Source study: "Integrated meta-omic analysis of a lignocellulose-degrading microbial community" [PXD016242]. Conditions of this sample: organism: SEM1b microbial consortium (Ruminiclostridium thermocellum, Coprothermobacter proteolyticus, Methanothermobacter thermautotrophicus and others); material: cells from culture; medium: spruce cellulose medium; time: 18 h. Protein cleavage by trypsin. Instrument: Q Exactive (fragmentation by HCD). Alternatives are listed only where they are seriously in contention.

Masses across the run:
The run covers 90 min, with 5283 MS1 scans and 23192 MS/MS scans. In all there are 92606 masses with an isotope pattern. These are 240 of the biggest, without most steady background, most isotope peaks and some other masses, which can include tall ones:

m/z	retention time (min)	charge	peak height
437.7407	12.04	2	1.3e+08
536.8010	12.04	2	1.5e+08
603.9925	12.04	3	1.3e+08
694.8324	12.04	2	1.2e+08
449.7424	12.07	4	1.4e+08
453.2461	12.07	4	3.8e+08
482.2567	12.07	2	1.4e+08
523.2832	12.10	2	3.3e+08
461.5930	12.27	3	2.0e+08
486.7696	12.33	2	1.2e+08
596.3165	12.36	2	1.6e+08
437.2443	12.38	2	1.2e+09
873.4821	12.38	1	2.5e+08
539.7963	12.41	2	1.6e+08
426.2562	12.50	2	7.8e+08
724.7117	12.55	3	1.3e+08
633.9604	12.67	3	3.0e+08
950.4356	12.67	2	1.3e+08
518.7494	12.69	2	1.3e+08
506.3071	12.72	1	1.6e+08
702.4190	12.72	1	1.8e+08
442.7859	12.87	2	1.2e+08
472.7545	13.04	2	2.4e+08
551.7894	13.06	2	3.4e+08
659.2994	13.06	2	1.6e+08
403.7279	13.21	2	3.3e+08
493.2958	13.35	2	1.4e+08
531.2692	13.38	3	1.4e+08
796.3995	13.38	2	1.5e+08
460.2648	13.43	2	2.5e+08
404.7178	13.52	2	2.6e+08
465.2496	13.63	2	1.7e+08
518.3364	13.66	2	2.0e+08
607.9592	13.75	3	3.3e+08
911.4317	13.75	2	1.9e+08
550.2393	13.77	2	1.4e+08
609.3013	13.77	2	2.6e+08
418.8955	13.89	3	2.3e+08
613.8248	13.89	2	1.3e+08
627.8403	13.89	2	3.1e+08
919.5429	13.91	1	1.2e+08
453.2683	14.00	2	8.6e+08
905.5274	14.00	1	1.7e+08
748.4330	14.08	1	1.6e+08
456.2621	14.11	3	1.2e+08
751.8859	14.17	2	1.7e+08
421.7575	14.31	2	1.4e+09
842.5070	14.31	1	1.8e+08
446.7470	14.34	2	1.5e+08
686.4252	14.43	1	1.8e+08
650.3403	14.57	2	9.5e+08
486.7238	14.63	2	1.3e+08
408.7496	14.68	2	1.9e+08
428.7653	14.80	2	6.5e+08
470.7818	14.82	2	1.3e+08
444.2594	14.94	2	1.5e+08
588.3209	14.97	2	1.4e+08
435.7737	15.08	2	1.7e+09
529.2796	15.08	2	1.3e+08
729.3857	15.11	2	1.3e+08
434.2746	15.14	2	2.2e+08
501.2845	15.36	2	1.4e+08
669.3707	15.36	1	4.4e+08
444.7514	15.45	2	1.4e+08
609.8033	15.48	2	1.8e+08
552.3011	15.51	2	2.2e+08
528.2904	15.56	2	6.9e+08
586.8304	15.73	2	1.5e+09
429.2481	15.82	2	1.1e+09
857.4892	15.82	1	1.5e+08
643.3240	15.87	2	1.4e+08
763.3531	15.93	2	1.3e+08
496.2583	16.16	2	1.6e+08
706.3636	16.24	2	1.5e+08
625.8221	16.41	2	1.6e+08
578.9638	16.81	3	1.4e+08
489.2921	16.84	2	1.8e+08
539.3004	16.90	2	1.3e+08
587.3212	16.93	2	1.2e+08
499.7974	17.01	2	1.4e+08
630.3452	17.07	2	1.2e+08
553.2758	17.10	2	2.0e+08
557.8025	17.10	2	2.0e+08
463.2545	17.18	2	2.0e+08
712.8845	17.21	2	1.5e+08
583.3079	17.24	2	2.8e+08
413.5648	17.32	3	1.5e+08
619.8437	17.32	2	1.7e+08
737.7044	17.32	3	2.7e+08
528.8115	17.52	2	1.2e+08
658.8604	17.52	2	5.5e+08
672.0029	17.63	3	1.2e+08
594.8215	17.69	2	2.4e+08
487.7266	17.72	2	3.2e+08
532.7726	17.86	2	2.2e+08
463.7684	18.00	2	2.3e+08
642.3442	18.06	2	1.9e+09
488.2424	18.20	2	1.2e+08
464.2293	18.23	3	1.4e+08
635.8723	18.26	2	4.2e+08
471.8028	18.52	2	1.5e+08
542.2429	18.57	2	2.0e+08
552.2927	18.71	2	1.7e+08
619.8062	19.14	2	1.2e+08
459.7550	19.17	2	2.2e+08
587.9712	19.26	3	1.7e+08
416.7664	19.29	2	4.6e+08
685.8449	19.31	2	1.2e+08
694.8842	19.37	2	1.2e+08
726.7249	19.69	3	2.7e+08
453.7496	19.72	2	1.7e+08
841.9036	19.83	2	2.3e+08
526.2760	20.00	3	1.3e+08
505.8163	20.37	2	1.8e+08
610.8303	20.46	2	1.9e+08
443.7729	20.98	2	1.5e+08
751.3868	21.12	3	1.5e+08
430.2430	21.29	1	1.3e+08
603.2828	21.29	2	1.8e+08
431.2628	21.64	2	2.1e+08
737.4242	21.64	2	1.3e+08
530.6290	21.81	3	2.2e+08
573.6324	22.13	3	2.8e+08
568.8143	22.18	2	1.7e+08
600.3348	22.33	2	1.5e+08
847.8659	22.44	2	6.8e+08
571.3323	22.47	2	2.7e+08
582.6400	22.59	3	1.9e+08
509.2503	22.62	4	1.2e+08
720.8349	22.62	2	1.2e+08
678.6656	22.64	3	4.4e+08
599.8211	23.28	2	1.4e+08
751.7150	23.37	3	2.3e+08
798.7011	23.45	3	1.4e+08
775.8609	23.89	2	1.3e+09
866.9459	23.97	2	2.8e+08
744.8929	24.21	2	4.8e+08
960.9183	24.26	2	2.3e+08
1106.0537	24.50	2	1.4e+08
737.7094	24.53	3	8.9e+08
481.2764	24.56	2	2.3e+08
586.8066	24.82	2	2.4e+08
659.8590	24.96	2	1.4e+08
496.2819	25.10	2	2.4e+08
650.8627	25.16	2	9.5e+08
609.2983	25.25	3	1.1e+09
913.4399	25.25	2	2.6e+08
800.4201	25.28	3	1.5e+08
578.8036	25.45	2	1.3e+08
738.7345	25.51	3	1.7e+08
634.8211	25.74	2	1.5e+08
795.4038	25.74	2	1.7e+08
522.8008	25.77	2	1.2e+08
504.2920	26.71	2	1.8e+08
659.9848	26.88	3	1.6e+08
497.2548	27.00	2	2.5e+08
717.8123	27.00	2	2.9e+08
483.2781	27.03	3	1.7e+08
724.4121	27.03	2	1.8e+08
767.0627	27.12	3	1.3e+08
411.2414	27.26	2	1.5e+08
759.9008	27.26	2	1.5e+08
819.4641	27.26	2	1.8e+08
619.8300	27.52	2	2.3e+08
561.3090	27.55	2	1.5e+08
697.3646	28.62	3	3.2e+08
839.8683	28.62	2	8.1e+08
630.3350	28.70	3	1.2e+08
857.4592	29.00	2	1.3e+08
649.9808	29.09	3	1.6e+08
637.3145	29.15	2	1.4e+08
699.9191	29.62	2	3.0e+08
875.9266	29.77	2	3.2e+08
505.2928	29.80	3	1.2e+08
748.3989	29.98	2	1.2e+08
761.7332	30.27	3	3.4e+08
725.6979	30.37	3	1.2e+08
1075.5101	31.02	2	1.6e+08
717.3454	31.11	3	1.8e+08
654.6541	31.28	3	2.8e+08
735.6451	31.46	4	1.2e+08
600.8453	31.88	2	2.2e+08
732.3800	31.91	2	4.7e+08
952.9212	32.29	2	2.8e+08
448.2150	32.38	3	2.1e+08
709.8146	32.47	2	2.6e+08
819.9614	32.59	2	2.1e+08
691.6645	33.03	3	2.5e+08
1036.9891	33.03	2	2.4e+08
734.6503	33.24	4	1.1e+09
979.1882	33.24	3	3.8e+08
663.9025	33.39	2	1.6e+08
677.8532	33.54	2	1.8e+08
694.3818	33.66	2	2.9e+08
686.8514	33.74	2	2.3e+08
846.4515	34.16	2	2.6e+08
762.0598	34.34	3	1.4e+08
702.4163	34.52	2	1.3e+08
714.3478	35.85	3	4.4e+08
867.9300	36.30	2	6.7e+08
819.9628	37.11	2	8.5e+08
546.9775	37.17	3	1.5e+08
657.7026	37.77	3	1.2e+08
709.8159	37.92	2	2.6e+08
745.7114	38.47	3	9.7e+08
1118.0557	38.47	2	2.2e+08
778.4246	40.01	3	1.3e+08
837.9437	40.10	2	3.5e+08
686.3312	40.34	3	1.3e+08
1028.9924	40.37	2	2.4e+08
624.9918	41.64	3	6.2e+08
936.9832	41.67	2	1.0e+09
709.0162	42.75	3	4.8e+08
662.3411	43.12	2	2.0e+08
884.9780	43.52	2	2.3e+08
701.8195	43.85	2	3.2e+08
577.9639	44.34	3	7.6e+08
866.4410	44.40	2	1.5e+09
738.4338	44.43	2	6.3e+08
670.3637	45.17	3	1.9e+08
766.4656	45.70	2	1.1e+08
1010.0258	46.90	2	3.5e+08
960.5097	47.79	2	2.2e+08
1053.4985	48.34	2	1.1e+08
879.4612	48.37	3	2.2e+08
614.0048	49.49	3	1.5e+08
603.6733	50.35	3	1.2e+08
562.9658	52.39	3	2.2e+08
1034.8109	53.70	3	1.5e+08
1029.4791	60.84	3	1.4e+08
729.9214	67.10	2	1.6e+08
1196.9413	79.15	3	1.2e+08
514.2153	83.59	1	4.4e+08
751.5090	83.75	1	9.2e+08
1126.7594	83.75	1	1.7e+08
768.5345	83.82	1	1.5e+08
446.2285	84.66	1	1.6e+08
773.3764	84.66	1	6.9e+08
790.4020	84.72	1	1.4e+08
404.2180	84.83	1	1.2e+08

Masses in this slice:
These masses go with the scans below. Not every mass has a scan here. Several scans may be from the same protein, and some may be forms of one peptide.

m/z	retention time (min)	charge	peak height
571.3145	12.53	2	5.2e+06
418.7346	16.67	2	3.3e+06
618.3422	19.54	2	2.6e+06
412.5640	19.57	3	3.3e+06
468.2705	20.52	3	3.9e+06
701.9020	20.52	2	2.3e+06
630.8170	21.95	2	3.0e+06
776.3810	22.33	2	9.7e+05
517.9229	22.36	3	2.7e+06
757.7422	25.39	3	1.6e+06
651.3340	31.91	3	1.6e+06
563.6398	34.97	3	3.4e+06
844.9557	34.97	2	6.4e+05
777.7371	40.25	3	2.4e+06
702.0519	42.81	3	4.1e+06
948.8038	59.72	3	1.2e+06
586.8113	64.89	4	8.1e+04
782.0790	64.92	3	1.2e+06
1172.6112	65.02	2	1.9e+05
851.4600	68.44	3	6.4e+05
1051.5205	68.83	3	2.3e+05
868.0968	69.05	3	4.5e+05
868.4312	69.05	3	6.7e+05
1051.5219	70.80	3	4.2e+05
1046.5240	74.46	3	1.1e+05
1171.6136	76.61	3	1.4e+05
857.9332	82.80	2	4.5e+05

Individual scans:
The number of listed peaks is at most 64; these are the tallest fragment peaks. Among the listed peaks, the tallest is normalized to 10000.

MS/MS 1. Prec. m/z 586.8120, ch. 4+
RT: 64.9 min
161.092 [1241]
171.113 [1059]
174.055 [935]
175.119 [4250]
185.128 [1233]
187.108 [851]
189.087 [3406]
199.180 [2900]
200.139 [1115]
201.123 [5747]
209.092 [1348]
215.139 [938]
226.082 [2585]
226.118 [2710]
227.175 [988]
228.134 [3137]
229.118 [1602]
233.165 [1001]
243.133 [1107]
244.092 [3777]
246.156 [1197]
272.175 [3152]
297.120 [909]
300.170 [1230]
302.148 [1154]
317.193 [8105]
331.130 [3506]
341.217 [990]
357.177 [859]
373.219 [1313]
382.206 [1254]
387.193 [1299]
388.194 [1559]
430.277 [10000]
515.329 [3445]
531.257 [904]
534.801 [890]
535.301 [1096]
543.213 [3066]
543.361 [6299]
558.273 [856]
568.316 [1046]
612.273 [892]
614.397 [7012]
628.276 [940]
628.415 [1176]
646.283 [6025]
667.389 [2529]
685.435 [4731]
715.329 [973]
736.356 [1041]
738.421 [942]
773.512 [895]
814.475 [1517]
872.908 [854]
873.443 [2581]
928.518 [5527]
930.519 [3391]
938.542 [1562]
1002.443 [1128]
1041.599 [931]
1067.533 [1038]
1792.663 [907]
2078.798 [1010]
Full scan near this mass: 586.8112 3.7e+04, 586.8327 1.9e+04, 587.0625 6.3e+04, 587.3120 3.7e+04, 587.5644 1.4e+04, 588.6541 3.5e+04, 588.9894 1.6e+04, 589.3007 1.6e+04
Ions assigned:
y1 +R 175.119
y2 +A 246.156
y3 +A 317.193
y4 +L 430.277
y5 +L 543.361
y6 +A 614.397
y7 +A 685.435
y8 +E 814.475
y9 +N 928.518
y10 +L 1041.599
b2 +ST 189.087
y3-NH3 300.170
a2 161.092
internal-GAD 244.092
internal-PGF 302.148
internal-NLL 341.217
internal-LEN 357.177
internal-PGFTGA 531.257
Likeliest peptide: STPGFTGADLENLLNEAALLAAR 99%
Protein: ATP-dependent zinc metalloprotease FtsH (ftsH, A3DHM6, Acetivibrio thermocellus)

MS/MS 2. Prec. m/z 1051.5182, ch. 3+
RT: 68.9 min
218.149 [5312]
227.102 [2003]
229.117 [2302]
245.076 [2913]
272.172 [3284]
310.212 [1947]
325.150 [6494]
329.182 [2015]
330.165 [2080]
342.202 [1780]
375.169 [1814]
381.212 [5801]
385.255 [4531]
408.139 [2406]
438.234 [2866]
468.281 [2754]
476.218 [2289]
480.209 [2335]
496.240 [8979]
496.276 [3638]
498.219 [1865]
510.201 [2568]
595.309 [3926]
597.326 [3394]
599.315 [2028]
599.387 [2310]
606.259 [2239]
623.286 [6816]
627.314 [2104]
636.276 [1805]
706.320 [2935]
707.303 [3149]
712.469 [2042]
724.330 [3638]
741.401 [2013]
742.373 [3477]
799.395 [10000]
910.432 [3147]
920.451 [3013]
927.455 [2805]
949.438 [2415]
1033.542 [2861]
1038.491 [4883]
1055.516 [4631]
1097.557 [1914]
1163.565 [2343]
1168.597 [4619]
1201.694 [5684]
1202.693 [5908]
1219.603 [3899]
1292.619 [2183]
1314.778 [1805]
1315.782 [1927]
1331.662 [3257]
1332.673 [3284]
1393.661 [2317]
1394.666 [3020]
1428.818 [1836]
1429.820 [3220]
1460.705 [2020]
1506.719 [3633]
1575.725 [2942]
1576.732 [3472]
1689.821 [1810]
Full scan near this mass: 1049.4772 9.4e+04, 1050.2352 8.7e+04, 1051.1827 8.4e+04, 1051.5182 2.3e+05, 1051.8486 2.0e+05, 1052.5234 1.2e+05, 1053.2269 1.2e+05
Ions assigned:
y2 +AK 218.149
y3 +Y 381.212
y4 +D 496.240
y5 +V 595.309
y6 +F 742.373
y7 +G 799.395
y8 +Q 927.455
y9 +Q 1055.516
y10 +L 1168.597
y11 +Y 1331.662
y12 +E 1460.705
y13 +D 1575.725
b4 510.201
b5 +I 623.286
b6 +T 724.330
b8 +PV 920.451
b9 +L 1033.542
b11 +GE 1219.603
y8-NH3 910.432
y9-NH3 1038.491
b5-NH3 606.259
b6-H2O 706.320
b6-NH3 707.303
internal-LD 229.117
internal-DE 245.076
internal-PVL 310.212
internal-NIT 329.182
internal-LLD 342.202
internal-M[Oxidation]NI 375.169
internal-DEY 408.139
internal-TM[Oxidation]NI 476.218
internal-PVLGE 496.276
internal-PVLGEM 627.314
y11 13C 1332.673
y13 13C 1576.732
Likeliest peptide: FTM[Oxidation]NITPVLGEMLLDEYLQQGFVDYAK at M+1 99%
Protein: Probable alpha-amylase, GH57 family (COPRO5265_1305, B5YA09, Coprothermobacter proteolyticus)

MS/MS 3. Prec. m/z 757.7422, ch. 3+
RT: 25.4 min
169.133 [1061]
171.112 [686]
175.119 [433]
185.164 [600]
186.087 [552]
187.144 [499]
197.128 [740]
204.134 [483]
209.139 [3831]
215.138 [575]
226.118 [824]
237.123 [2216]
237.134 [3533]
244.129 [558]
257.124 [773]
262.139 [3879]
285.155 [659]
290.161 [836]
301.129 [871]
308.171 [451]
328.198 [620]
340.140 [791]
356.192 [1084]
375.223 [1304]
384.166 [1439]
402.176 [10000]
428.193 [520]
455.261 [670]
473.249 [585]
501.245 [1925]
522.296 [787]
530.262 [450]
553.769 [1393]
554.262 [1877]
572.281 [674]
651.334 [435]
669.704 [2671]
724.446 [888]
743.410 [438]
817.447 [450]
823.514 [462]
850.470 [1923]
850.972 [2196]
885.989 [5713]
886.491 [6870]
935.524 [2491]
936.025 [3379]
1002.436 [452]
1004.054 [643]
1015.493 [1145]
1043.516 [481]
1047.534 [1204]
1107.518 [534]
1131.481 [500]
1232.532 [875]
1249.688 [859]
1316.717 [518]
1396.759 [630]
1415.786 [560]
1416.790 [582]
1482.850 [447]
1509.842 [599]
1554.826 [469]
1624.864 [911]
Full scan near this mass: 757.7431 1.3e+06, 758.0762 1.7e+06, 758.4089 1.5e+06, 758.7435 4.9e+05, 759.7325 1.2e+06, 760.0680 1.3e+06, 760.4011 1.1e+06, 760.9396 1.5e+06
Ions assigned:
y2 +DK 262.139
y3 +L 375.223
y4 +F 522.296
y5 +E 651.334
y9 1047.534
y11 +LR 1316.717
y12 +V 1415.786
y16++ 850.470
y17++ +A 885.989
y18++ +V 935.524
y19++ +H 1004.054
y19+++ 669.704
b3 +TYH 402.176
b4 +V 501.245
b5 +A 572.281
y2-H2O 244.129
b3-H2O 384.166
a2 237.123
a4 473.249
internal-VA 171.112
internal-AGG 186.087
internal-HV-CO 209.139
internal-HV 237.134
internal-AGGA 257.124
internal-VAGG 285.155
internal-YH 301.129
internal-HVA 308.171
y16++ 13C 850.972
y17++ 13C 886.491
y18++ 13C 936.025
y12 13C 1416.790
Likeliest peptide: TYHVAGGAVVLRPGIEEFLDK 99%
Protein: Probable alpha-amylase, GH57 family (COPRO5265_1305, B5YA09, Coprothermobacter proteolyticus)

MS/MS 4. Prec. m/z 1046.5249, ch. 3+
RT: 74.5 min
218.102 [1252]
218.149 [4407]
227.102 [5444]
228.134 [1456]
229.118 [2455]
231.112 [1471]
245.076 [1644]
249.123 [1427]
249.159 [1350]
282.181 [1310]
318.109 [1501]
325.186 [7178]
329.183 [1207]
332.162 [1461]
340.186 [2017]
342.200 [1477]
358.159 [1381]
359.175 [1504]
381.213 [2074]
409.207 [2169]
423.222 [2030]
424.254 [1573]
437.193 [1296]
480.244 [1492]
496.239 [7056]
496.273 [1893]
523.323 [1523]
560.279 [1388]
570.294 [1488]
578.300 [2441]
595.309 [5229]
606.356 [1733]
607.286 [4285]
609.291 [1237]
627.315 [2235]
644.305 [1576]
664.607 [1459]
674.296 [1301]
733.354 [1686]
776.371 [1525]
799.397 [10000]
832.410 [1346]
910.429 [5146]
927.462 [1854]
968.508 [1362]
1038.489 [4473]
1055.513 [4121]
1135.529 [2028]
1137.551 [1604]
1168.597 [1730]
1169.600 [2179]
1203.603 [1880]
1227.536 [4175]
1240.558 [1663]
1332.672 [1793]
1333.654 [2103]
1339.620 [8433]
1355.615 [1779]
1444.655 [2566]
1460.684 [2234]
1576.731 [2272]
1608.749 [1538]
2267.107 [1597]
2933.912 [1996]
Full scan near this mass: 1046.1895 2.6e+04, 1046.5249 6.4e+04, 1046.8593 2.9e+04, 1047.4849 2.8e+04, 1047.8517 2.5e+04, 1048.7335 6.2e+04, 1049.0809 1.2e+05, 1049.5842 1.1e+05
Ions assigned:
y2 +AK 218.149
y3 +Y 381.213
y4 +D 496.239
y5 +V 595.309
y7 +GF 799.397
y8 +Q 927.462
y9 +Q 1055.513
y10 +L 1168.597
b2 +FT 249.123
b5 +MNI 607.286
b11 1203.603
y8-NH3 910.429
y9-NH3 1038.489
b2-H2O 231.112
internal-GEM 318.109
internal-NIT 329.183
internal-LLD 342.200
internal-LDE 358.159
internal-MNI 359.175
internal-PVLGE 496.273
internal-PVLGEM 627.315
y10 13C 1169.600
Likeliest peptide: FTMNITPVLGEMLLDEYLQQGFVDYAK at M+2 90%
Protein: Probable alpha-amylase, GH57 family (COPRO5265_1305, B5YA09, Coprothermobacter proteolyticus)

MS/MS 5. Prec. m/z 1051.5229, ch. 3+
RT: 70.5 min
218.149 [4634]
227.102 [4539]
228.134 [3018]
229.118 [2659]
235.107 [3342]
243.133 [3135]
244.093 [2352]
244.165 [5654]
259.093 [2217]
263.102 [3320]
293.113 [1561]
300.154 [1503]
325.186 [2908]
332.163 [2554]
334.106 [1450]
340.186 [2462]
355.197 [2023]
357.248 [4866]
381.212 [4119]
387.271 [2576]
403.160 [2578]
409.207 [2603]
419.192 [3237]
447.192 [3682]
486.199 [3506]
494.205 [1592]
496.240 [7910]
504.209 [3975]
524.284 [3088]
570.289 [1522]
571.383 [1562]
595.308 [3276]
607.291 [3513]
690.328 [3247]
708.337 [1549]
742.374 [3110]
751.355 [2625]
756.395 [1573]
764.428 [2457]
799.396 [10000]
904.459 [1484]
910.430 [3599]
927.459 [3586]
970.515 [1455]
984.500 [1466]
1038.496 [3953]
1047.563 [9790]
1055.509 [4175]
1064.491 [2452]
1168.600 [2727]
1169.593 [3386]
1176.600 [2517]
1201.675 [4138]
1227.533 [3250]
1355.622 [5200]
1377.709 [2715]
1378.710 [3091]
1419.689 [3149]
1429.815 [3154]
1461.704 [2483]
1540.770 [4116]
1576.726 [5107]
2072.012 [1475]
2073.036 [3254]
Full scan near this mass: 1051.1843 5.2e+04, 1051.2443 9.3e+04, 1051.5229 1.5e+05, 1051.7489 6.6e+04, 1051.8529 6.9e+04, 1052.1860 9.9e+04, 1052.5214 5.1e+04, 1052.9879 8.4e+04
Ions assigned:
y2 +AK 218.149
y3 +Y 381.212
y4 +D 496.240
y5 +V 595.308
y6 +F 742.374
y7 +G 799.396
y8 +Q 927.459
y9 +Q 1055.509
y10 +L 1168.600
b4 494.205
b5 +I 607.291
b6 +T 708.337
b8 +PV 904.459
y8-NH3 910.430
y9-NH3 1038.496
b6-H2O 690.328
internal-LGE 300.154
internal-GEM[Oxidation] 334.106
internal-GFVD 419.192
internal-LGEM[Oxidation] 447.192
y10 13C 1169.593
Likeliest peptide: FTMNITPVLGEM[Oxidation]LLDEYLQQGFVDYAK at M+1 99%
Protein: Probable alpha-amylase, GH57 family (COPRO5265_1305, B5YA09, Coprothermobacter proteolyticus)

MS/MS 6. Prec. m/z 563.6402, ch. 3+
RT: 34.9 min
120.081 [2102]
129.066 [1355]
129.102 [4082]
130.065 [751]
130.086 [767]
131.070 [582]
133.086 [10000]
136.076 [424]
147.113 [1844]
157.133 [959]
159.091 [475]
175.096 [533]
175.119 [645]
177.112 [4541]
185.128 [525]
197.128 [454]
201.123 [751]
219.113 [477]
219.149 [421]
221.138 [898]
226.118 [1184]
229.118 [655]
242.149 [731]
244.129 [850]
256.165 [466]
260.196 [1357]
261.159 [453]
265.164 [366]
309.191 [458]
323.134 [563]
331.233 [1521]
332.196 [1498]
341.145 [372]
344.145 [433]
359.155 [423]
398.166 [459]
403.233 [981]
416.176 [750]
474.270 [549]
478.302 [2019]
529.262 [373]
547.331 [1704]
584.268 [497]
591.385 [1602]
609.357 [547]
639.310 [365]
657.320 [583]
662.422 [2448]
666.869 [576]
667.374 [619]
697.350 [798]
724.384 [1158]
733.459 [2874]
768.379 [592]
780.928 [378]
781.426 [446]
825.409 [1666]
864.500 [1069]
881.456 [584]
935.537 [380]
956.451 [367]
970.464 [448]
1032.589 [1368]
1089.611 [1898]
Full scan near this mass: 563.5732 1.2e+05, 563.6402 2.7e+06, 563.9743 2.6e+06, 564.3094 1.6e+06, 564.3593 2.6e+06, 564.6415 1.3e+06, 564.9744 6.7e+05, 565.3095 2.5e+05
Ions assigned:
y1 +K 147.113
y2 +L 260.196
y3 +A 331.233
y4 +F 478.302
y5 +L 591.385
y6 +A 662.422
y7 +A 733.459
y8 +M 864.500
y9 +A 935.537
y10 +P 1032.589
y11 +G 1089.611
y12++ +K 609.357
y13++ +D 666.869
y14++ +D 724.384
y15++ +I 780.928
b2 +GA 129.066
b3 +I 242.149
b7 657.320
b9 +PA 825.409
b10 +M 956.451
y1-H2O 129.102
y1-NH3 130.086
b7-H2O 639.310
internal-AI-CO 157.133
internal-AI 185.128
internal-ID-CO 201.123
internal-FA 219.113
internal-GPA 226.118
internal-ID 229.118
internal-DK 244.129
internal-AAL 256.165
internal-LF 261.159
internal-ALF 332.196
internal-IDD 344.145
internal-DDK 359.155
internal-AALF 403.233
internal-DDKG 416.176
imm(F) 120.081
y13++ 13C 667.374
y15++ 13C 781.426
Likeliest peptide: GAIDDKGPAMAALFALK 99%
Protein: Putative dipeptidase YtjP (ytjP, F4LVV1, Tepidanaerobacter acetatoxydans)

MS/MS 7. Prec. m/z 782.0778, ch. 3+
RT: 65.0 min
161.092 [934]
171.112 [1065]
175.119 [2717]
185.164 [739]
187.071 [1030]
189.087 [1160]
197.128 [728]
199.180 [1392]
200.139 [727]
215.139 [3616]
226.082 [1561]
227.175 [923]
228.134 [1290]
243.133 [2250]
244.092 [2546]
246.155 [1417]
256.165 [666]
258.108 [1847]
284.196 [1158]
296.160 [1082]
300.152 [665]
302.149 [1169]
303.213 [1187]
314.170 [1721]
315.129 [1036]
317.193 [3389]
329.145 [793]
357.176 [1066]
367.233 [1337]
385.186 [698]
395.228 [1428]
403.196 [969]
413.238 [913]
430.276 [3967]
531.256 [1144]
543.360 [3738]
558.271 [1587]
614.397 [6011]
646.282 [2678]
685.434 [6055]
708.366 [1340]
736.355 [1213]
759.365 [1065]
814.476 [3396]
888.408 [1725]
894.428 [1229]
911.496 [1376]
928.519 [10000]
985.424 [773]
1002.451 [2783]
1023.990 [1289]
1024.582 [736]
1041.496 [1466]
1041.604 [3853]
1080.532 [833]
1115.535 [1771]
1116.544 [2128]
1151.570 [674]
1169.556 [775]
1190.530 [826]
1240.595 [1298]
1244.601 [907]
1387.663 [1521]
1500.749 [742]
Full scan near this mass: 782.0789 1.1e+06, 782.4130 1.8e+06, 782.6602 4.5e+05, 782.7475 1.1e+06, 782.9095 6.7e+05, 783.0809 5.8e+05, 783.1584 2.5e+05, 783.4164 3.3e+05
Same neutral mass as scan 1, at another charge and at about the same time. Shared peaks include scan 1's y3, y4, y5, y6, y7, y8, y9 and y10.
Ions assigned:
y1 +R 175.119
y2 +A 246.155
y3 +A 317.193
y4 +L 430.276
y5 +L 543.360
y6 +A 614.397
y7 +A 685.434
y8 +E 814.476
y9 +N 928.519
y10 +L 1041.604
b2 +ST 189.087
b12 1190.530
y9-NH3 911.496
y10-NH3 1024.582
a2 161.092
internal-AD 187.071
internal-LL-CO 199.180
internal-NL-CO 200.139
internal-LE-CO 215.139
internal-EN-H2O 226.082
internal-LL 227.175
internal-NL 228.134
internal-LE 243.133
internal-EN 244.092
internal-AAL 256.165
internal-ADL 300.152
internal-PGF 302.149
internal-NEA 315.129
internal-LEN 357.176
internal-TPGF 403.196
internal-PGFTGA 531.256
Likeliest peptide: STPGFTGADLENLLNEAALLAAR 99%
Protein: ATP-dependent zinc metalloprotease FtsH (ftsH, A3DHM6, Acetivibrio thermocellus)

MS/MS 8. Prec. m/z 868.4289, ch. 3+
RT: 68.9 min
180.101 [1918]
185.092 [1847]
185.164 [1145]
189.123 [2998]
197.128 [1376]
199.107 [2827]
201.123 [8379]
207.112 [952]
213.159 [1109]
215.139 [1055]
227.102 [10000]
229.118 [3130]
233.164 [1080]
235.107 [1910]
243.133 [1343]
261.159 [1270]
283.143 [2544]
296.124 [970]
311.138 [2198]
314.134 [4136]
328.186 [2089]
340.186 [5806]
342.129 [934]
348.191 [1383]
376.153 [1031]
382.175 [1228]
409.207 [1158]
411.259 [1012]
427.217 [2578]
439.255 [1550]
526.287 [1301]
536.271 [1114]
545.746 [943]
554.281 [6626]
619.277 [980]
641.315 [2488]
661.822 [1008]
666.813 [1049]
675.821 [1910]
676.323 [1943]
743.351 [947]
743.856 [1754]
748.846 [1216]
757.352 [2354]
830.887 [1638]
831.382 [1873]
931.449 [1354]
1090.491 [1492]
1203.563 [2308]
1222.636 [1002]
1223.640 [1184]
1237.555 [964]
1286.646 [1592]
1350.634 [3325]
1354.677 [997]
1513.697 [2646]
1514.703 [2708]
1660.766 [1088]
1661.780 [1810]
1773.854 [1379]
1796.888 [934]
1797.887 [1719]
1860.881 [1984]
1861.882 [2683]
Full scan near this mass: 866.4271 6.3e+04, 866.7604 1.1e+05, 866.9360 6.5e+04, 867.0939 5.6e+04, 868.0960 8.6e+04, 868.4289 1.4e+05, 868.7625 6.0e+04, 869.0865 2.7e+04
Ions assigned:
y2 +LG 189.123
b3 +LM[Oxidation]D 376.153
b9 1090.491
b9++ 545.746
b10 +L 1203.563
b11 +F 1350.634
b11++ 675.821
b12 +Y 1513.697
b12++ 757.352
b13 +F 1660.766
b13++ 830.887
b14 +L 1773.854
b15 +S 1860.881
b2-CH4SO 197.128
b11-H2O++ 666.813
b12-NH3++ 748.846
b15-CH4SO 1796.888
internal-SPE-H2O 296.124
internal-SPE 314.134
internal-LVD 328.186
internal-PEL 340.186
internal-SLF 348.191
internal-LSPE 427.217
internal-PELV 439.255
internal-PELVD 554.281
b11++ 13C 676.323
b13++ 13C 831.382
b12 13C 1514.703
b13 13C 1661.780
b15-CH4SO 13C 1797.887
b15 13C 1861.882
Likeliest peptide: LM[Oxidation]DLQDRDSLFYFLSPELVDLG at M+1 90%
Protein: Probable alpha-amylase, GH57 family (COPRO5265_1305, B5YA09, Coprothermobacter proteolyticus)

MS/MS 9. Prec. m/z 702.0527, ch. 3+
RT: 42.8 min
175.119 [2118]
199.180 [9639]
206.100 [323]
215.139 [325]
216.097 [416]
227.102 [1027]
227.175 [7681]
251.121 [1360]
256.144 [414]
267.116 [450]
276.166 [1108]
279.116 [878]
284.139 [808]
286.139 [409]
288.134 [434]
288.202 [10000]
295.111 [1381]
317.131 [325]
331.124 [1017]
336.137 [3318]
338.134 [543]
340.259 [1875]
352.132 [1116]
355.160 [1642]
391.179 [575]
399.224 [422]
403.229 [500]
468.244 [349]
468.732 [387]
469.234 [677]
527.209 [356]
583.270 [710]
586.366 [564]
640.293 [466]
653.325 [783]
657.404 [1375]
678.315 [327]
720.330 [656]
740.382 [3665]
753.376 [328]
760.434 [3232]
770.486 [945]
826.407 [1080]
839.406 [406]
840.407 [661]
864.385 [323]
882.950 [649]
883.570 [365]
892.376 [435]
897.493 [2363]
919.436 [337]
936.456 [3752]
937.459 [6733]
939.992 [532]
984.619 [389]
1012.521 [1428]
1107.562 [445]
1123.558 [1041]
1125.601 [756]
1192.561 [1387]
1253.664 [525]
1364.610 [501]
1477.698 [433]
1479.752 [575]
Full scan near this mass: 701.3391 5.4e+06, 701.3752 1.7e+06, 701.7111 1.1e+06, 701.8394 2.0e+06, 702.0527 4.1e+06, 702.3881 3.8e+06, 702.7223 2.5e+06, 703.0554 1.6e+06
Ions assigned:
y1 +R 175.119
y2 +I 288.202
y3 +D 403.229
y6 +PFL 760.434
y7 +H 897.493
y8 +D 1012.521
y9 +I 1125.601
y10 +Q 1253.664
y12 +PE 1479.752
y12++ 740.382
y14++ +GD 826.407
y15++ +I 882.950
b2 +II 227.175
b3 +L 340.259
a2 199.180
internal-PE 227.102
internal-IGD 286.139
internal-PEQ 355.160
internal-LIGD 399.224
internal-PEQI 468.244
internal-PEQID 583.270
internal-PEQIDH 720.330
Likeliest peptide: IILIGDPEQIDHPFLDIR 99%
Protein: PhoH family protein (Cthe_1304, A3DF07, Acetivibrio thermocellus)

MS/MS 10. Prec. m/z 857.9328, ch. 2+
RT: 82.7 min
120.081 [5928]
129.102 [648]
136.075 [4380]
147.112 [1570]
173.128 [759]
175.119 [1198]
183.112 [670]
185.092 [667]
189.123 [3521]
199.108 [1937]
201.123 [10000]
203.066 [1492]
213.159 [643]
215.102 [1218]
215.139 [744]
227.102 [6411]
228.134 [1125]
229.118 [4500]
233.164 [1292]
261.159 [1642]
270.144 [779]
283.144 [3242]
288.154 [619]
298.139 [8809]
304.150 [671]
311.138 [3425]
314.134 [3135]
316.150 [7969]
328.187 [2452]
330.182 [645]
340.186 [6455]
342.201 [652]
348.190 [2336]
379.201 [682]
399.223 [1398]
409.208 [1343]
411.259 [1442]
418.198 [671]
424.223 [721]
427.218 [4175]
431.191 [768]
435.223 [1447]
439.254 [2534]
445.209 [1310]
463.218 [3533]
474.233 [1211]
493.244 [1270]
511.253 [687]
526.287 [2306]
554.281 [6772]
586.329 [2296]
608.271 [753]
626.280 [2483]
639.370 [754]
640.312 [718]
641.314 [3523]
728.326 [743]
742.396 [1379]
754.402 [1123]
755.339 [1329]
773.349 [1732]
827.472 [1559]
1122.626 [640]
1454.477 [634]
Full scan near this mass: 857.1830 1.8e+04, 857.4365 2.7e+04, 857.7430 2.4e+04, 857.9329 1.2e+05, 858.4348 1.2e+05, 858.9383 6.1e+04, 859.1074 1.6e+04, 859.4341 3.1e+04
Ions assigned:
y2 +LG 189.123
y3 +D 304.150
y7 742.396
b2 +DS 203.066
b3 +L 316.150
b4 +F 463.218
b5 +Y 626.280
b6 +F 773.349
b3-H2O 298.139
b4-H2O 445.209
b5-H2O 608.271
b6-H2O 755.339
a3 288.154
a4 435.223
internal-SPE 314.134
internal-LVD 328.187
internal-SLF-H2O 330.182
internal-PEL 340.186
internal-ELV 342.201
internal-SLF 348.190
internal-LFY 424.223
internal-LSPE 427.218
internal-PELV 439.254
internal-SLFY 511.253
internal-PELVD 554.281
imm(F) 120.081
imm(Y) 136.075
Likeliest peptide: DSLFYFLSPELVDLG 99%
Protein: Probable alpha-amylase, GH57 family (COPRO5265_1305, B5YA09, Coprothermobacter proteolyticus)

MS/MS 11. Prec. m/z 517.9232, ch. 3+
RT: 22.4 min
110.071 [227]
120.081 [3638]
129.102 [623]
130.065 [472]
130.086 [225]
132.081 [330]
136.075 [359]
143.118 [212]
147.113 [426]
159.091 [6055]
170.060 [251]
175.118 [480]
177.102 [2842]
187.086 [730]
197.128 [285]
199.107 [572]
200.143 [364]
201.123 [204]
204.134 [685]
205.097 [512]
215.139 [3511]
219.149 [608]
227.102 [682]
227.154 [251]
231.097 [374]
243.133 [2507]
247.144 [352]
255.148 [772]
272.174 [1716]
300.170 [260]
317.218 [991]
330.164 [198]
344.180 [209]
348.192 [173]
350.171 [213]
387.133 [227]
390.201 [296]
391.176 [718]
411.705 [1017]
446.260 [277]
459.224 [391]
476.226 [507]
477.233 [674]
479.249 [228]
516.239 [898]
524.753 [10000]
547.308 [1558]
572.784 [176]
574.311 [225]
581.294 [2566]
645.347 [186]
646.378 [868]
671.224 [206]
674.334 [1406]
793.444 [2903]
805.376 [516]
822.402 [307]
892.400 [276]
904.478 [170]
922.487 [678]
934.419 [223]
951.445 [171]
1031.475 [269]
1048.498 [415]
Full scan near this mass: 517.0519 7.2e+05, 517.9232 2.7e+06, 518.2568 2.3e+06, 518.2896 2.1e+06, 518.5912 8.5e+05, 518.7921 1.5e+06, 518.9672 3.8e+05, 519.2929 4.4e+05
Ions assigned:
y1 +R 175.118
y2 +P 272.174
y6 822.402
y6++ 411.705
y7 +E 951.445
y7++ 476.226
y8 +P 1048.498
y8++ 524.753
y9++ +L 581.294
y10++ +W 674.334
b2 +GF 205.097
b3 +W 391.176
y4-NH3 574.311
y5-NH3 645.347
y6-NH3 805.376
y7-NH3 934.419
y8-NH3 1031.475
y8-NH3++ 516.239
y9-NH3++ 572.784
b2-H2O 187.086
a2 177.102
internal-PE-CO 199.107
internal-PE 227.102
internal-WL 300.170
internal-PEC[Carbamidomethyl] 387.133
imm(F) 120.081
imm(Y) 136.075
imm(W) 159.091
Likeliest peptide: GFWLPEC[Carbamidomethyl]AYRPR 99%
Protein: Probable alpha-amylase, GH57 family (COPRO5265_1305, B5YA09, Coprothermobacter proteolyticus)

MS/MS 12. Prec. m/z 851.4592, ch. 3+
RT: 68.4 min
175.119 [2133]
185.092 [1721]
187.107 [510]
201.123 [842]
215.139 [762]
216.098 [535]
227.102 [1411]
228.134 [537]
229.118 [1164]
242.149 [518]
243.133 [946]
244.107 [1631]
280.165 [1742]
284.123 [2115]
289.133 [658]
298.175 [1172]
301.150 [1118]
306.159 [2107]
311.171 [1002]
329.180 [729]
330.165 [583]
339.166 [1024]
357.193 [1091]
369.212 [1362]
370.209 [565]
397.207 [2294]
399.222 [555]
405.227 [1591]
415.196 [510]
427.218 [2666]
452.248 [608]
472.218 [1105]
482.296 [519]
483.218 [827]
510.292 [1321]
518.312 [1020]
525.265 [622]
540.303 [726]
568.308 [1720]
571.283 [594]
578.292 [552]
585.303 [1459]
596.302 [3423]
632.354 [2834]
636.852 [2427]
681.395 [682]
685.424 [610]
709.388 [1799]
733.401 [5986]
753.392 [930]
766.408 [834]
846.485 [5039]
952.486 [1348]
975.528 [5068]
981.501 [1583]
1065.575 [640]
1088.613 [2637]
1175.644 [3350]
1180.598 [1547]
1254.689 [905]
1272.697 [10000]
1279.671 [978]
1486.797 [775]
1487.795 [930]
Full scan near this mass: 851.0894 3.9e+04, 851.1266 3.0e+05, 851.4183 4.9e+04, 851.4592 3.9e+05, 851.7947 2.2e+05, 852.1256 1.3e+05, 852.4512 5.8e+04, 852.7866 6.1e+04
Ions assigned: -
Likeliest peptide: unidentified

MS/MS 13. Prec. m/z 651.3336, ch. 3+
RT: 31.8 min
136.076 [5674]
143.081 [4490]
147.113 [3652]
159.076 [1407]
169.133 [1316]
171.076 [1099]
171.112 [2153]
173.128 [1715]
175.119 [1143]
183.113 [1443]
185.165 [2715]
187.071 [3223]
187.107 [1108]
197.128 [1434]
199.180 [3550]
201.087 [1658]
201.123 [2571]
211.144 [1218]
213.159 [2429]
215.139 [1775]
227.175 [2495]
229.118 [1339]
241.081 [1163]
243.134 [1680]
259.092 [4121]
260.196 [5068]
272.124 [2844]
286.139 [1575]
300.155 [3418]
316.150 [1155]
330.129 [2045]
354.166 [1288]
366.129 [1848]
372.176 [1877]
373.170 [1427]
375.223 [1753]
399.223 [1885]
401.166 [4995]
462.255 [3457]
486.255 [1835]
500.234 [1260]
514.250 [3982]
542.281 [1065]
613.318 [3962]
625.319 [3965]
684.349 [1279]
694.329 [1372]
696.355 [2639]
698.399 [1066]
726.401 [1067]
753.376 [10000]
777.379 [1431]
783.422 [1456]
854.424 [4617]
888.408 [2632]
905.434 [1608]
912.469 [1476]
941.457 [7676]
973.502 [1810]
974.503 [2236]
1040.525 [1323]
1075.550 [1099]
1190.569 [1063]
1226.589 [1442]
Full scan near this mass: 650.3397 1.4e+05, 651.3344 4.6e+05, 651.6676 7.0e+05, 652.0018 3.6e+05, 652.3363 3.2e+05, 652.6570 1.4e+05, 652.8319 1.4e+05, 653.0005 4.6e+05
Ions assigned:
y1 +K 147.113
y2 +L 260.196
y3 +D 375.223
y4 +S 462.255
y5 +Y 625.319
y6 +A 696.355
y7 +G 753.376
y8 +T 854.424
y9 +S 941.457
y10 +V 1040.525
y12 +GE 1226.589
b2 +AA 143.081
b3 +E 272.124
b4 +E 401.166
b5 +I 514.250
b6 +V 613.318
b7 +L 726.401
b8 +G 783.422
b9 +E 912.469
a4 373.170
a5 486.255
internal-TG 159.076
internal-LG 171.112
internal-IV-CO 185.165
internal-GE 187.071
internal-VS 187.107
internal-AE 201.087
internal-EV-CO 201.123
internal-IV 213.159
internal-EI-CO 215.139
internal-EV 229.118
internal-EE-H2O 241.081
internal-EI 243.134
internal-EE 259.092
internal-GEV 286.139
internal-LGE 300.155
internal-EVS 316.150
internal-AEE 330.129
internal-EEI-H2O 354.166
internal-YSD 366.129
internal-EEI 372.176
internal-VLGE 399.223
imm(Y) 136.076
Likeliest peptide: AAEEIVLGEVSTGAYSDLK 70%; else AAEELVLGEVSTGAYSDLK 30%
The sequence fits with Ile and with Leu.
Protein: ATP-dependent zinc metalloprotease FtsH (ftsH, A3DHM6, Acetivibrio thermocellus)

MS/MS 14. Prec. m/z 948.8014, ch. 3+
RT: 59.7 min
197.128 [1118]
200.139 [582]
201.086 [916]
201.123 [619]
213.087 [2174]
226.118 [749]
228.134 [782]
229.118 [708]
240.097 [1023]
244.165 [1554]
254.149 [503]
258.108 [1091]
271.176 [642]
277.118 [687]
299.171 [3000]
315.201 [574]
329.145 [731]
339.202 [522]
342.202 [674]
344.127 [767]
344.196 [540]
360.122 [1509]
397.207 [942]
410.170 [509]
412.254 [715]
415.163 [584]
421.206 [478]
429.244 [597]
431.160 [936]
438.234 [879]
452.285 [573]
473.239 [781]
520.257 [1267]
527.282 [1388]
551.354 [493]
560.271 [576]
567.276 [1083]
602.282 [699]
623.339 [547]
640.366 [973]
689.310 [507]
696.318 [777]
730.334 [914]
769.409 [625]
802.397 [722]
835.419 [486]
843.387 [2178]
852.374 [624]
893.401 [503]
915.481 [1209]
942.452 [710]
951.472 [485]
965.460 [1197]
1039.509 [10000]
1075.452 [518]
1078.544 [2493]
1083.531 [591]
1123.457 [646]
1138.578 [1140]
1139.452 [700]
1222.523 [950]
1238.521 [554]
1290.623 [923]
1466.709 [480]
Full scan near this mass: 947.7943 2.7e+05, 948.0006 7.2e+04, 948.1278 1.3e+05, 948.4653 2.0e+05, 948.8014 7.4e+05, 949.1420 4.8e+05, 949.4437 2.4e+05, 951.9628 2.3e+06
Ions assigned:
y3 +QYK 438.234
y4 +E 567.276
y5 +E 696.318
y6 +F 843.387
y7 +V 942.452
y8 +P 1039.509
y8++ 520.257
y9 +V 1138.578
y12 +AEQ 1466.709
b3 +ANI 299.171
b4 +L 412.254
b5 +D 527.282
b6 +I 640.366
b7 +E 769.409
b10 +AQD 1083.531
y3-NH3 421.206
b6-NH3 623.339
b9-NH3 951.472
a3 271.176
internal-VP 197.128
internal-NI-CO 200.139
internal-EA 201.086
internal-LD-CO 201.123
internal-NI 228.134
internal-LD 229.118
internal-EQ-H2O 240.097
internal-EQ 258.108
internal-FE 277.118
internal-EAQ 329.145
internal-ILD 342.202
internal-PVF 344.196
internal-DFF 410.170
internal-PVFE 473.239
internal-PVFEE 602.282
internal-PVFEEQ 730.334
Likeliest peptide: ANILDIEAQDFFAEQVPVFEEQYK at M+1 99%
Protein: PhoH family protein (Cthe_1304, A3DF07, Acetivibrio thermocellus)

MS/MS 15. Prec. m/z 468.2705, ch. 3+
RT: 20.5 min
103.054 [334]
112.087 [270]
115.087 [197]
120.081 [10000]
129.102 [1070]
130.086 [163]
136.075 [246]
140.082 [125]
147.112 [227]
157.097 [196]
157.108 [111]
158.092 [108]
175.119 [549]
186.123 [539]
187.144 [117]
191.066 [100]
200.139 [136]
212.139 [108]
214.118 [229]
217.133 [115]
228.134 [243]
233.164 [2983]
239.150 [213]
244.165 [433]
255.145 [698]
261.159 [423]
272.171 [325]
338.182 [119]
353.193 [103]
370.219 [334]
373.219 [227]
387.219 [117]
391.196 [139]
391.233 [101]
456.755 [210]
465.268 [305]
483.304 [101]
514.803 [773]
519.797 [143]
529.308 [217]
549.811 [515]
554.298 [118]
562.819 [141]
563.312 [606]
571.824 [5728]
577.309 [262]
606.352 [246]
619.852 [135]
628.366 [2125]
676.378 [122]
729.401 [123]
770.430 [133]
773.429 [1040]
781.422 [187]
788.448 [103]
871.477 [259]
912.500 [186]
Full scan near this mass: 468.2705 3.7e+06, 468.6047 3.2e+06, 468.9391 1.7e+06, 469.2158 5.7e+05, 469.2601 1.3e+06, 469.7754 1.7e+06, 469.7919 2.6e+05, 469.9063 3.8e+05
Ions assigned:
y1 +R 175.119
y2 +P 272.171
y3 +T 373.219
y5 +GV 529.308
y6 +F 676.378
y7 +P 773.429
y7++ 387.219
y8++ +R 465.268
y9++ +V 514.803
y10++ +N 571.824
y11++ +L 628.366
b2 +FL 261.159
y1-H2O 157.108
y1-NH3 158.092
y2-NH3 255.145
y4-NH3++ 228.134
y8-NH3 912.500
y8-NH3++ 456.755
y10-H2O++ 562.819
y10-NH3++ 563.312
y11-NH3++ 619.852
a2 233.164
internal-GV-CO 129.102
internal-GV 157.097
internal-NV-CO 186.123
internal-NV 214.118
internal-NVR 370.219
internal-LNVR 483.304
imm(R-NH3) 112.087
imm(F) 120.081
Likeliest peptide: FLNVRPFGVTPR 99%
Protein: PhoH family protein (Cthe_1304, A3DF07, Acetivibrio thermocellus)

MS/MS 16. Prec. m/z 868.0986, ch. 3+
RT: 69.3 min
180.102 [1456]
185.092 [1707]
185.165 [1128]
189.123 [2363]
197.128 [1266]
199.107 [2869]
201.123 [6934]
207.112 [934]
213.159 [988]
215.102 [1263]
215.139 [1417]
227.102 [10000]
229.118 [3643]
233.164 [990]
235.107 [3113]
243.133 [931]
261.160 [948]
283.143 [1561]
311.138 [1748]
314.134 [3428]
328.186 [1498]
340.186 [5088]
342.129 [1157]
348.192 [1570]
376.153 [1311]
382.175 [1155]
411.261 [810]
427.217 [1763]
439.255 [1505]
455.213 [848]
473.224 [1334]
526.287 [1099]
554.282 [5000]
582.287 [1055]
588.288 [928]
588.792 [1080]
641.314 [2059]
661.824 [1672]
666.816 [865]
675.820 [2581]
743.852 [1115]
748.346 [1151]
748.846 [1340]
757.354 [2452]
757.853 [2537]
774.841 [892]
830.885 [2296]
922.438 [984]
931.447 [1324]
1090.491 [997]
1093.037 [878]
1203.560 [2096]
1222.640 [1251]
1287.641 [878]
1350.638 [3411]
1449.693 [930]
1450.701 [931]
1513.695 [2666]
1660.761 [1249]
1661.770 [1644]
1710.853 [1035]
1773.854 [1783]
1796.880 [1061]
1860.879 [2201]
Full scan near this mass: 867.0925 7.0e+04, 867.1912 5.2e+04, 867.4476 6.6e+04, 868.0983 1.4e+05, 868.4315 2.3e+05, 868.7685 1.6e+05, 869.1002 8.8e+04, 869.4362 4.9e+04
Against scan 10, this peptide measures about 887.42 Da heavier. Recurring here: scan 10's y2. Moved by the same mass: that scan's b3 to 1203.560 (b10 here), b4 to 1350.638 (b11 here), b5 to 1513.695 (b12 here), b6 to 1660.761 (b13 here).
Ions assigned:
y2 +LG 189.123
b3 +LM[Oxidation]D 376.153
b10 1203.560
b11 +F 1350.638
b11++ 675.820
b12 +Y 1513.695
b12++ 757.354
b13 +F 1660.761
b13++ 830.885
b14 +L 1773.854
b15 +S 1860.879
b2-CH4SO 197.128
b11-H2O++ 666.816
b12-CH4SO 1449.693
b12-H2O++ 748.346
b15-CH4SO 1796.880
b15-NH3++ 922.438
internal-SPE 314.134
internal-LVD 328.186
internal-PEL 340.186
internal-SLF 348.192
internal-LSPE 427.217
internal-PELV 439.255
internal-PELVD 554.282
b12-H2O++ 13C 748.846
b12++ 13C 757.853
b12-CH4SO 13C 1450.701
b13 13C 1661.770
Likeliest peptide: LM[Oxidation]DLQDRDSLFYFLSPELVDLG 90%
Protein: Probable alpha-amylase, GH57 family (COPRO5265_1305, B5YA09, Coprothermobacter proteolyticus)

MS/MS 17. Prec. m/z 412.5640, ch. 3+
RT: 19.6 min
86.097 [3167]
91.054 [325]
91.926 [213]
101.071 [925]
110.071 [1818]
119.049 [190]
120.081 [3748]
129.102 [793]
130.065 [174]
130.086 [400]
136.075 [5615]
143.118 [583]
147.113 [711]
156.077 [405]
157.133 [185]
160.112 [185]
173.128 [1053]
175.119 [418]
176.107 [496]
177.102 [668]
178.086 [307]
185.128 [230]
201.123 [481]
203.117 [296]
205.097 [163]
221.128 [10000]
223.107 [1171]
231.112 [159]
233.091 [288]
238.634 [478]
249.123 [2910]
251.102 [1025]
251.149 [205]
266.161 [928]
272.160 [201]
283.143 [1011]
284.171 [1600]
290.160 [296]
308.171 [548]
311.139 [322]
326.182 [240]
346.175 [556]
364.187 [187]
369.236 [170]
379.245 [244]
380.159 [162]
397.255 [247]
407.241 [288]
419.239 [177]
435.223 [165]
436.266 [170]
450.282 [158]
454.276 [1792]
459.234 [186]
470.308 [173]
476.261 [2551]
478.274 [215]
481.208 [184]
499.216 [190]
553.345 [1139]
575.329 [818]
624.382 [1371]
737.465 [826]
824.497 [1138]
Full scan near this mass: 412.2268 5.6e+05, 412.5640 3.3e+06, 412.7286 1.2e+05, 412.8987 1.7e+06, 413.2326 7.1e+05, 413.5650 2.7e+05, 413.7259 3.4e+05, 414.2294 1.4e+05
Ions assigned:
y1 +K 147.113
y2 +H 284.171
y3 +L 397.255
y4 +G 454.276
y5 +V 553.345
y6 +A 624.382
y7 +L 737.465
y7++ 369.236
y8 +S 824.497
b2 +TF 249.123
b4 +YS 499.216
y1-H2O 129.102
y1-NH3 130.086
y2-H2O 266.161
y3-H2O 379.245
y4-H2O 436.266
b2-H2O 231.112
b4-H2O 481.208
a2 221.128
internal-LA-CO 157.133
internal-SL-CO 173.128
internal-LA 185.128
internal-SL 201.123
internal-YS-CO 223.107
internal-YS-H2O 233.091
internal-YS 251.102
internal-LH 251.149
internal-SLA 272.160
internal-FY-CO 283.143
internal-GLH 308.171
internal-FY 311.139
internal-YSL-H2O 346.175
internal-YSL 364.187
internal-VGLH 407.241
internal-YSLA 435.223
imm(L/I) 86.097
imm(H) 110.071
imm(F) 120.081
imm(Y) 136.075
Likeliest peptide: TFYSLAVGLHK 99%
Protein: PhoH family protein (Cthe_1304, A3DF07, Acetivibrio thermocellus)

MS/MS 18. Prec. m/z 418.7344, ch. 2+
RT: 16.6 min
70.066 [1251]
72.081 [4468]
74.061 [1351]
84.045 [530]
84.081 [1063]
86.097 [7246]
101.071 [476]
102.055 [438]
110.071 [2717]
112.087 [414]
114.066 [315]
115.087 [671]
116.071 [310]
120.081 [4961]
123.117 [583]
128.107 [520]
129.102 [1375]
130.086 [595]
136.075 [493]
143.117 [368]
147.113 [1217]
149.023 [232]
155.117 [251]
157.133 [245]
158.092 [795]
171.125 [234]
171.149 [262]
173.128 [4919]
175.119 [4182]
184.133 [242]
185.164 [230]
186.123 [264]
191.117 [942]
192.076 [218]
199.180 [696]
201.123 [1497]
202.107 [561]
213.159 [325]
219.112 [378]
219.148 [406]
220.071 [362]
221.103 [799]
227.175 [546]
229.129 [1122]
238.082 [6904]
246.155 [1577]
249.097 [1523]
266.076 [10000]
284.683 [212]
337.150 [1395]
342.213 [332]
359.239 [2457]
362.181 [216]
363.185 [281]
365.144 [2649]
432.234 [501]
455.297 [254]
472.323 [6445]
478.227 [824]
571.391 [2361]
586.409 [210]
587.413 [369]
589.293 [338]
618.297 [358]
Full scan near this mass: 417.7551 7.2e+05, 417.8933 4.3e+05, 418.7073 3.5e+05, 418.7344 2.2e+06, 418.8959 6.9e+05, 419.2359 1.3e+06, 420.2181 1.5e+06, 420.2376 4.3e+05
Ions assigned: -
Likeliest peptide: no peptide assigned

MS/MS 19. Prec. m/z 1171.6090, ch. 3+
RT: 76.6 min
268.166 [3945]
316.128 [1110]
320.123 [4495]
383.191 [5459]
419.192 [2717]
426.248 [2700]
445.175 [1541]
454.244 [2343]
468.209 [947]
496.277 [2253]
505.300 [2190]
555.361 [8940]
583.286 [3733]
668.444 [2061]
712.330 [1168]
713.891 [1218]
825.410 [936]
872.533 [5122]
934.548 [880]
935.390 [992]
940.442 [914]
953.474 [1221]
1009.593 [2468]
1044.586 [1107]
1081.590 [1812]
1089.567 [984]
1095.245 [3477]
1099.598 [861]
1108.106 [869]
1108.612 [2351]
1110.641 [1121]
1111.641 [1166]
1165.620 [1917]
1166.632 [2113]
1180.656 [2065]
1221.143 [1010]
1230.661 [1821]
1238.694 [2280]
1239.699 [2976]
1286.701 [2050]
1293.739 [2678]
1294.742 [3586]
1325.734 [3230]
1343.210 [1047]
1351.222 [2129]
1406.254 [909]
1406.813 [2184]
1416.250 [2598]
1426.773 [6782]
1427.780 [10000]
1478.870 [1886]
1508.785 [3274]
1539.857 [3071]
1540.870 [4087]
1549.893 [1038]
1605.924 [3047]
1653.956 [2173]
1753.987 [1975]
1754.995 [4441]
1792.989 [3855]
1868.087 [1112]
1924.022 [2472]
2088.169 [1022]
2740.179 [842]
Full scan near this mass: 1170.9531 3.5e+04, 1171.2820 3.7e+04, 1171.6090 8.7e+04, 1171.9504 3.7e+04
Ions assigned:
y5 555.361
y6 +L 668.444
y8 +GF 872.533
y9 +H 1009.593
y9++ 505.300
y10 +T 1110.641
y12 +GA 1238.694
y13 +S 1325.734
y14 +T 1426.773
y14++ 713.891
y15 +I 1539.857
y17 +TL 1753.987
y21++ 1108.106
y22++ +D 1165.620
y24++ +LQ[Deamidated] 1286.701
y25++ +E 1351.222
y27++ +WE 1508.785
b4 383.191
b5 +I 496.277
b8 +WEE 940.442
y21-NH3++ 1099.598
y23-H2O++ 1221.143
internal-LPG 268.166
internal-PGIW 454.244
internal-PGIWE 583.286
internal-PGIWEE 712.330
y21++ 13C 1108.612
y10 13C 1111.641
y12 13C 1239.699
y14 13C 1427.780
y15 13C 1540.870
y17 13C 1754.995
Likeliest peptide: DLPGIWEELQ[Deamidated]DQGYLTLITSGATHGFLPLLGR at M+1 80%; else DLPGIWEELQDQ[Deamidated]GYLTLITSGATHGFLPLLGR at M+1 10%
Protein: Probable alpha-amylase, GH57 family (COPRO5265_1305, B5YA09, Coprothermobacter proteolyticus)

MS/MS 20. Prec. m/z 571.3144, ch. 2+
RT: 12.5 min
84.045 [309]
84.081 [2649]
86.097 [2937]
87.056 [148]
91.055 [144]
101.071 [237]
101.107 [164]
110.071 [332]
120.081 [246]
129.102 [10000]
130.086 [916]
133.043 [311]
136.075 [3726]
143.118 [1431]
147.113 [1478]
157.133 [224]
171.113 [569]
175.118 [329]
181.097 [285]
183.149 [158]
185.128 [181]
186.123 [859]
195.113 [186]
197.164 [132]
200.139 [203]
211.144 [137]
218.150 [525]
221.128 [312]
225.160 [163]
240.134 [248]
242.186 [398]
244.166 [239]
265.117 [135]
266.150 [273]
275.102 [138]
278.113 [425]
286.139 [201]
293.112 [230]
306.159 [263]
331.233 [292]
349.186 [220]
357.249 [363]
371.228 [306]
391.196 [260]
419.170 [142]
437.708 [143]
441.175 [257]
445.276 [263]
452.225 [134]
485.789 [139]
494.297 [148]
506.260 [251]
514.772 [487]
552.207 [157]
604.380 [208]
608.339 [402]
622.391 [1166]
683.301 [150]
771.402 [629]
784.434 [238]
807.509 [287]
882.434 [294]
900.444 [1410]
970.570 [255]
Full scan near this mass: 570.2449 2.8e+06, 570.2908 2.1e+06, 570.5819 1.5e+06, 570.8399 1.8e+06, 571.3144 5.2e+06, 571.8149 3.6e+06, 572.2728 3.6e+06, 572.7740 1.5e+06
Ions assigned: -
Likeliest peptide: unassigned

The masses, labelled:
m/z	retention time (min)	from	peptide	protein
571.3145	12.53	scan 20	not assigned	-
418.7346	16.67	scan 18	not assigned	-
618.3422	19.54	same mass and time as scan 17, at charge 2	TFYSLAVGLHK	PhoH family protein (A3DF07)
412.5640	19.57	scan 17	TFYSLAVGLHK	PhoH family protein (A3DF07)
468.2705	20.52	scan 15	FLNVRPFGVTPR	PhoH family protein (A3DF07)
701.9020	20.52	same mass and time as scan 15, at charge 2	FLNVRPFGVTPR	PhoH family protein (A3DF07)
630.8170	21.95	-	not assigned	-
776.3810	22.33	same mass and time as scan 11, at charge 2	GFWLPEC[Carbamidomethyl]AYRPR	Probable alpha-amylase, GH57 family (B5YA09)
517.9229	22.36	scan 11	GFWLPEC[Carbamidomethyl]AYRPR	Probable alpha-amylase, GH57 family (B5YA09)
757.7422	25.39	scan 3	TYHVAGGAVVLRPGIEEFLDK	Probable alpha-amylase, GH57 family (B5YA09)
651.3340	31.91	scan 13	AAEEIVLGEVSTGAYSDLK (I or L uncertain)	ftsH
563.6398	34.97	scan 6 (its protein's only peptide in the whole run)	GAIDDKGPAMAALFALK	ytjP (rests on one peptide)
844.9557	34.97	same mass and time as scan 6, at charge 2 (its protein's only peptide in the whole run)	GAIDDKGPAMAALFALK	ytjP (rests on one peptide)
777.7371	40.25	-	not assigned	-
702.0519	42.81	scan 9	IILIGDPEQIDHPFLDIR	PhoH family protein (A3DF07)
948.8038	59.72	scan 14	ANILDIEAQDFFAEQVPVFEEQYK at M+1	PhoH family protein (A3DF07)
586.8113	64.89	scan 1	STPGFTGADLENLLNEAALLAAR	ftsH
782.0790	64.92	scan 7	STPGFTGADLENLLNEAALLAAR	ftsH
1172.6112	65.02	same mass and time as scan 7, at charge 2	STPGFTGADLENLLNEAALLAAR	ftsH
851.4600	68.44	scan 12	not assigned	-
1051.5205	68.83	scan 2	FTM[Oxidation]NITPVLGEMLLDEYLQQGFVDYAK at M+1	Probable alpha-amylase, GH57 family (B5YA09)
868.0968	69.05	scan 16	LM[Oxidation]DLQDRDSLFYFLSPELVDLG	Probable alpha-amylase, GH57 family (B5YA09)
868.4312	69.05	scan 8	LM[Oxidation]DLQDRDSLFYFLSPELVDLG at M+1	Probable alpha-amylase, GH57 family (B5YA09)
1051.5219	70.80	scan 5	FTMNITPVLGEM[Oxidation]LLDEYLQQGFVDYAK at M+1	Probable alpha-amylase, GH57 family (B5YA09)
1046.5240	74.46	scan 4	FTMNITPVLGEMLLDEYLQQGFVDYAK at M+2	Probable alpha-amylase, GH57 family (B5YA09)
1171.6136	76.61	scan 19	DLPGIWEELQ[Deamidated]DQGYLTLITSGATHGFLPLLGR at M+1 (uncertain)	Probable alpha-amylase, GH57 family (B5YA09)
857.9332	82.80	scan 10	DSLFYFLSPELVDLG	Probable alpha-amylase, GH57 family (B5YA09)

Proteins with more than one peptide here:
- Scans 1, 7 and 13: 2 peptides of ATP-dependent zinc metalloprotease FtsH (ftsH, A3DHM6, Acetivibrio thermocellus). These scans cover residues 357-379 and 479-497 of its 599 residues.
- Scans 2, 3, 4, 5, 8, 10, 11, 16 and 19: 6 peptides of Probable alpha-amylase, GH57 family (COPRO5265_1305, B5YA09, Coprothermobacter proteolyticus). These scans cover residues 59-85, 123-154, 179-211 and 505-526 of its 526 residues.
- Scans 9, 14, 15 and 17: 4 peptides of PhoH family protein (Cthe_1304, A3DF07, Acetivibrio thermocellus). These scans cover residues 130-153, 225-236, 268-278 and 400-417 of its 457 residues.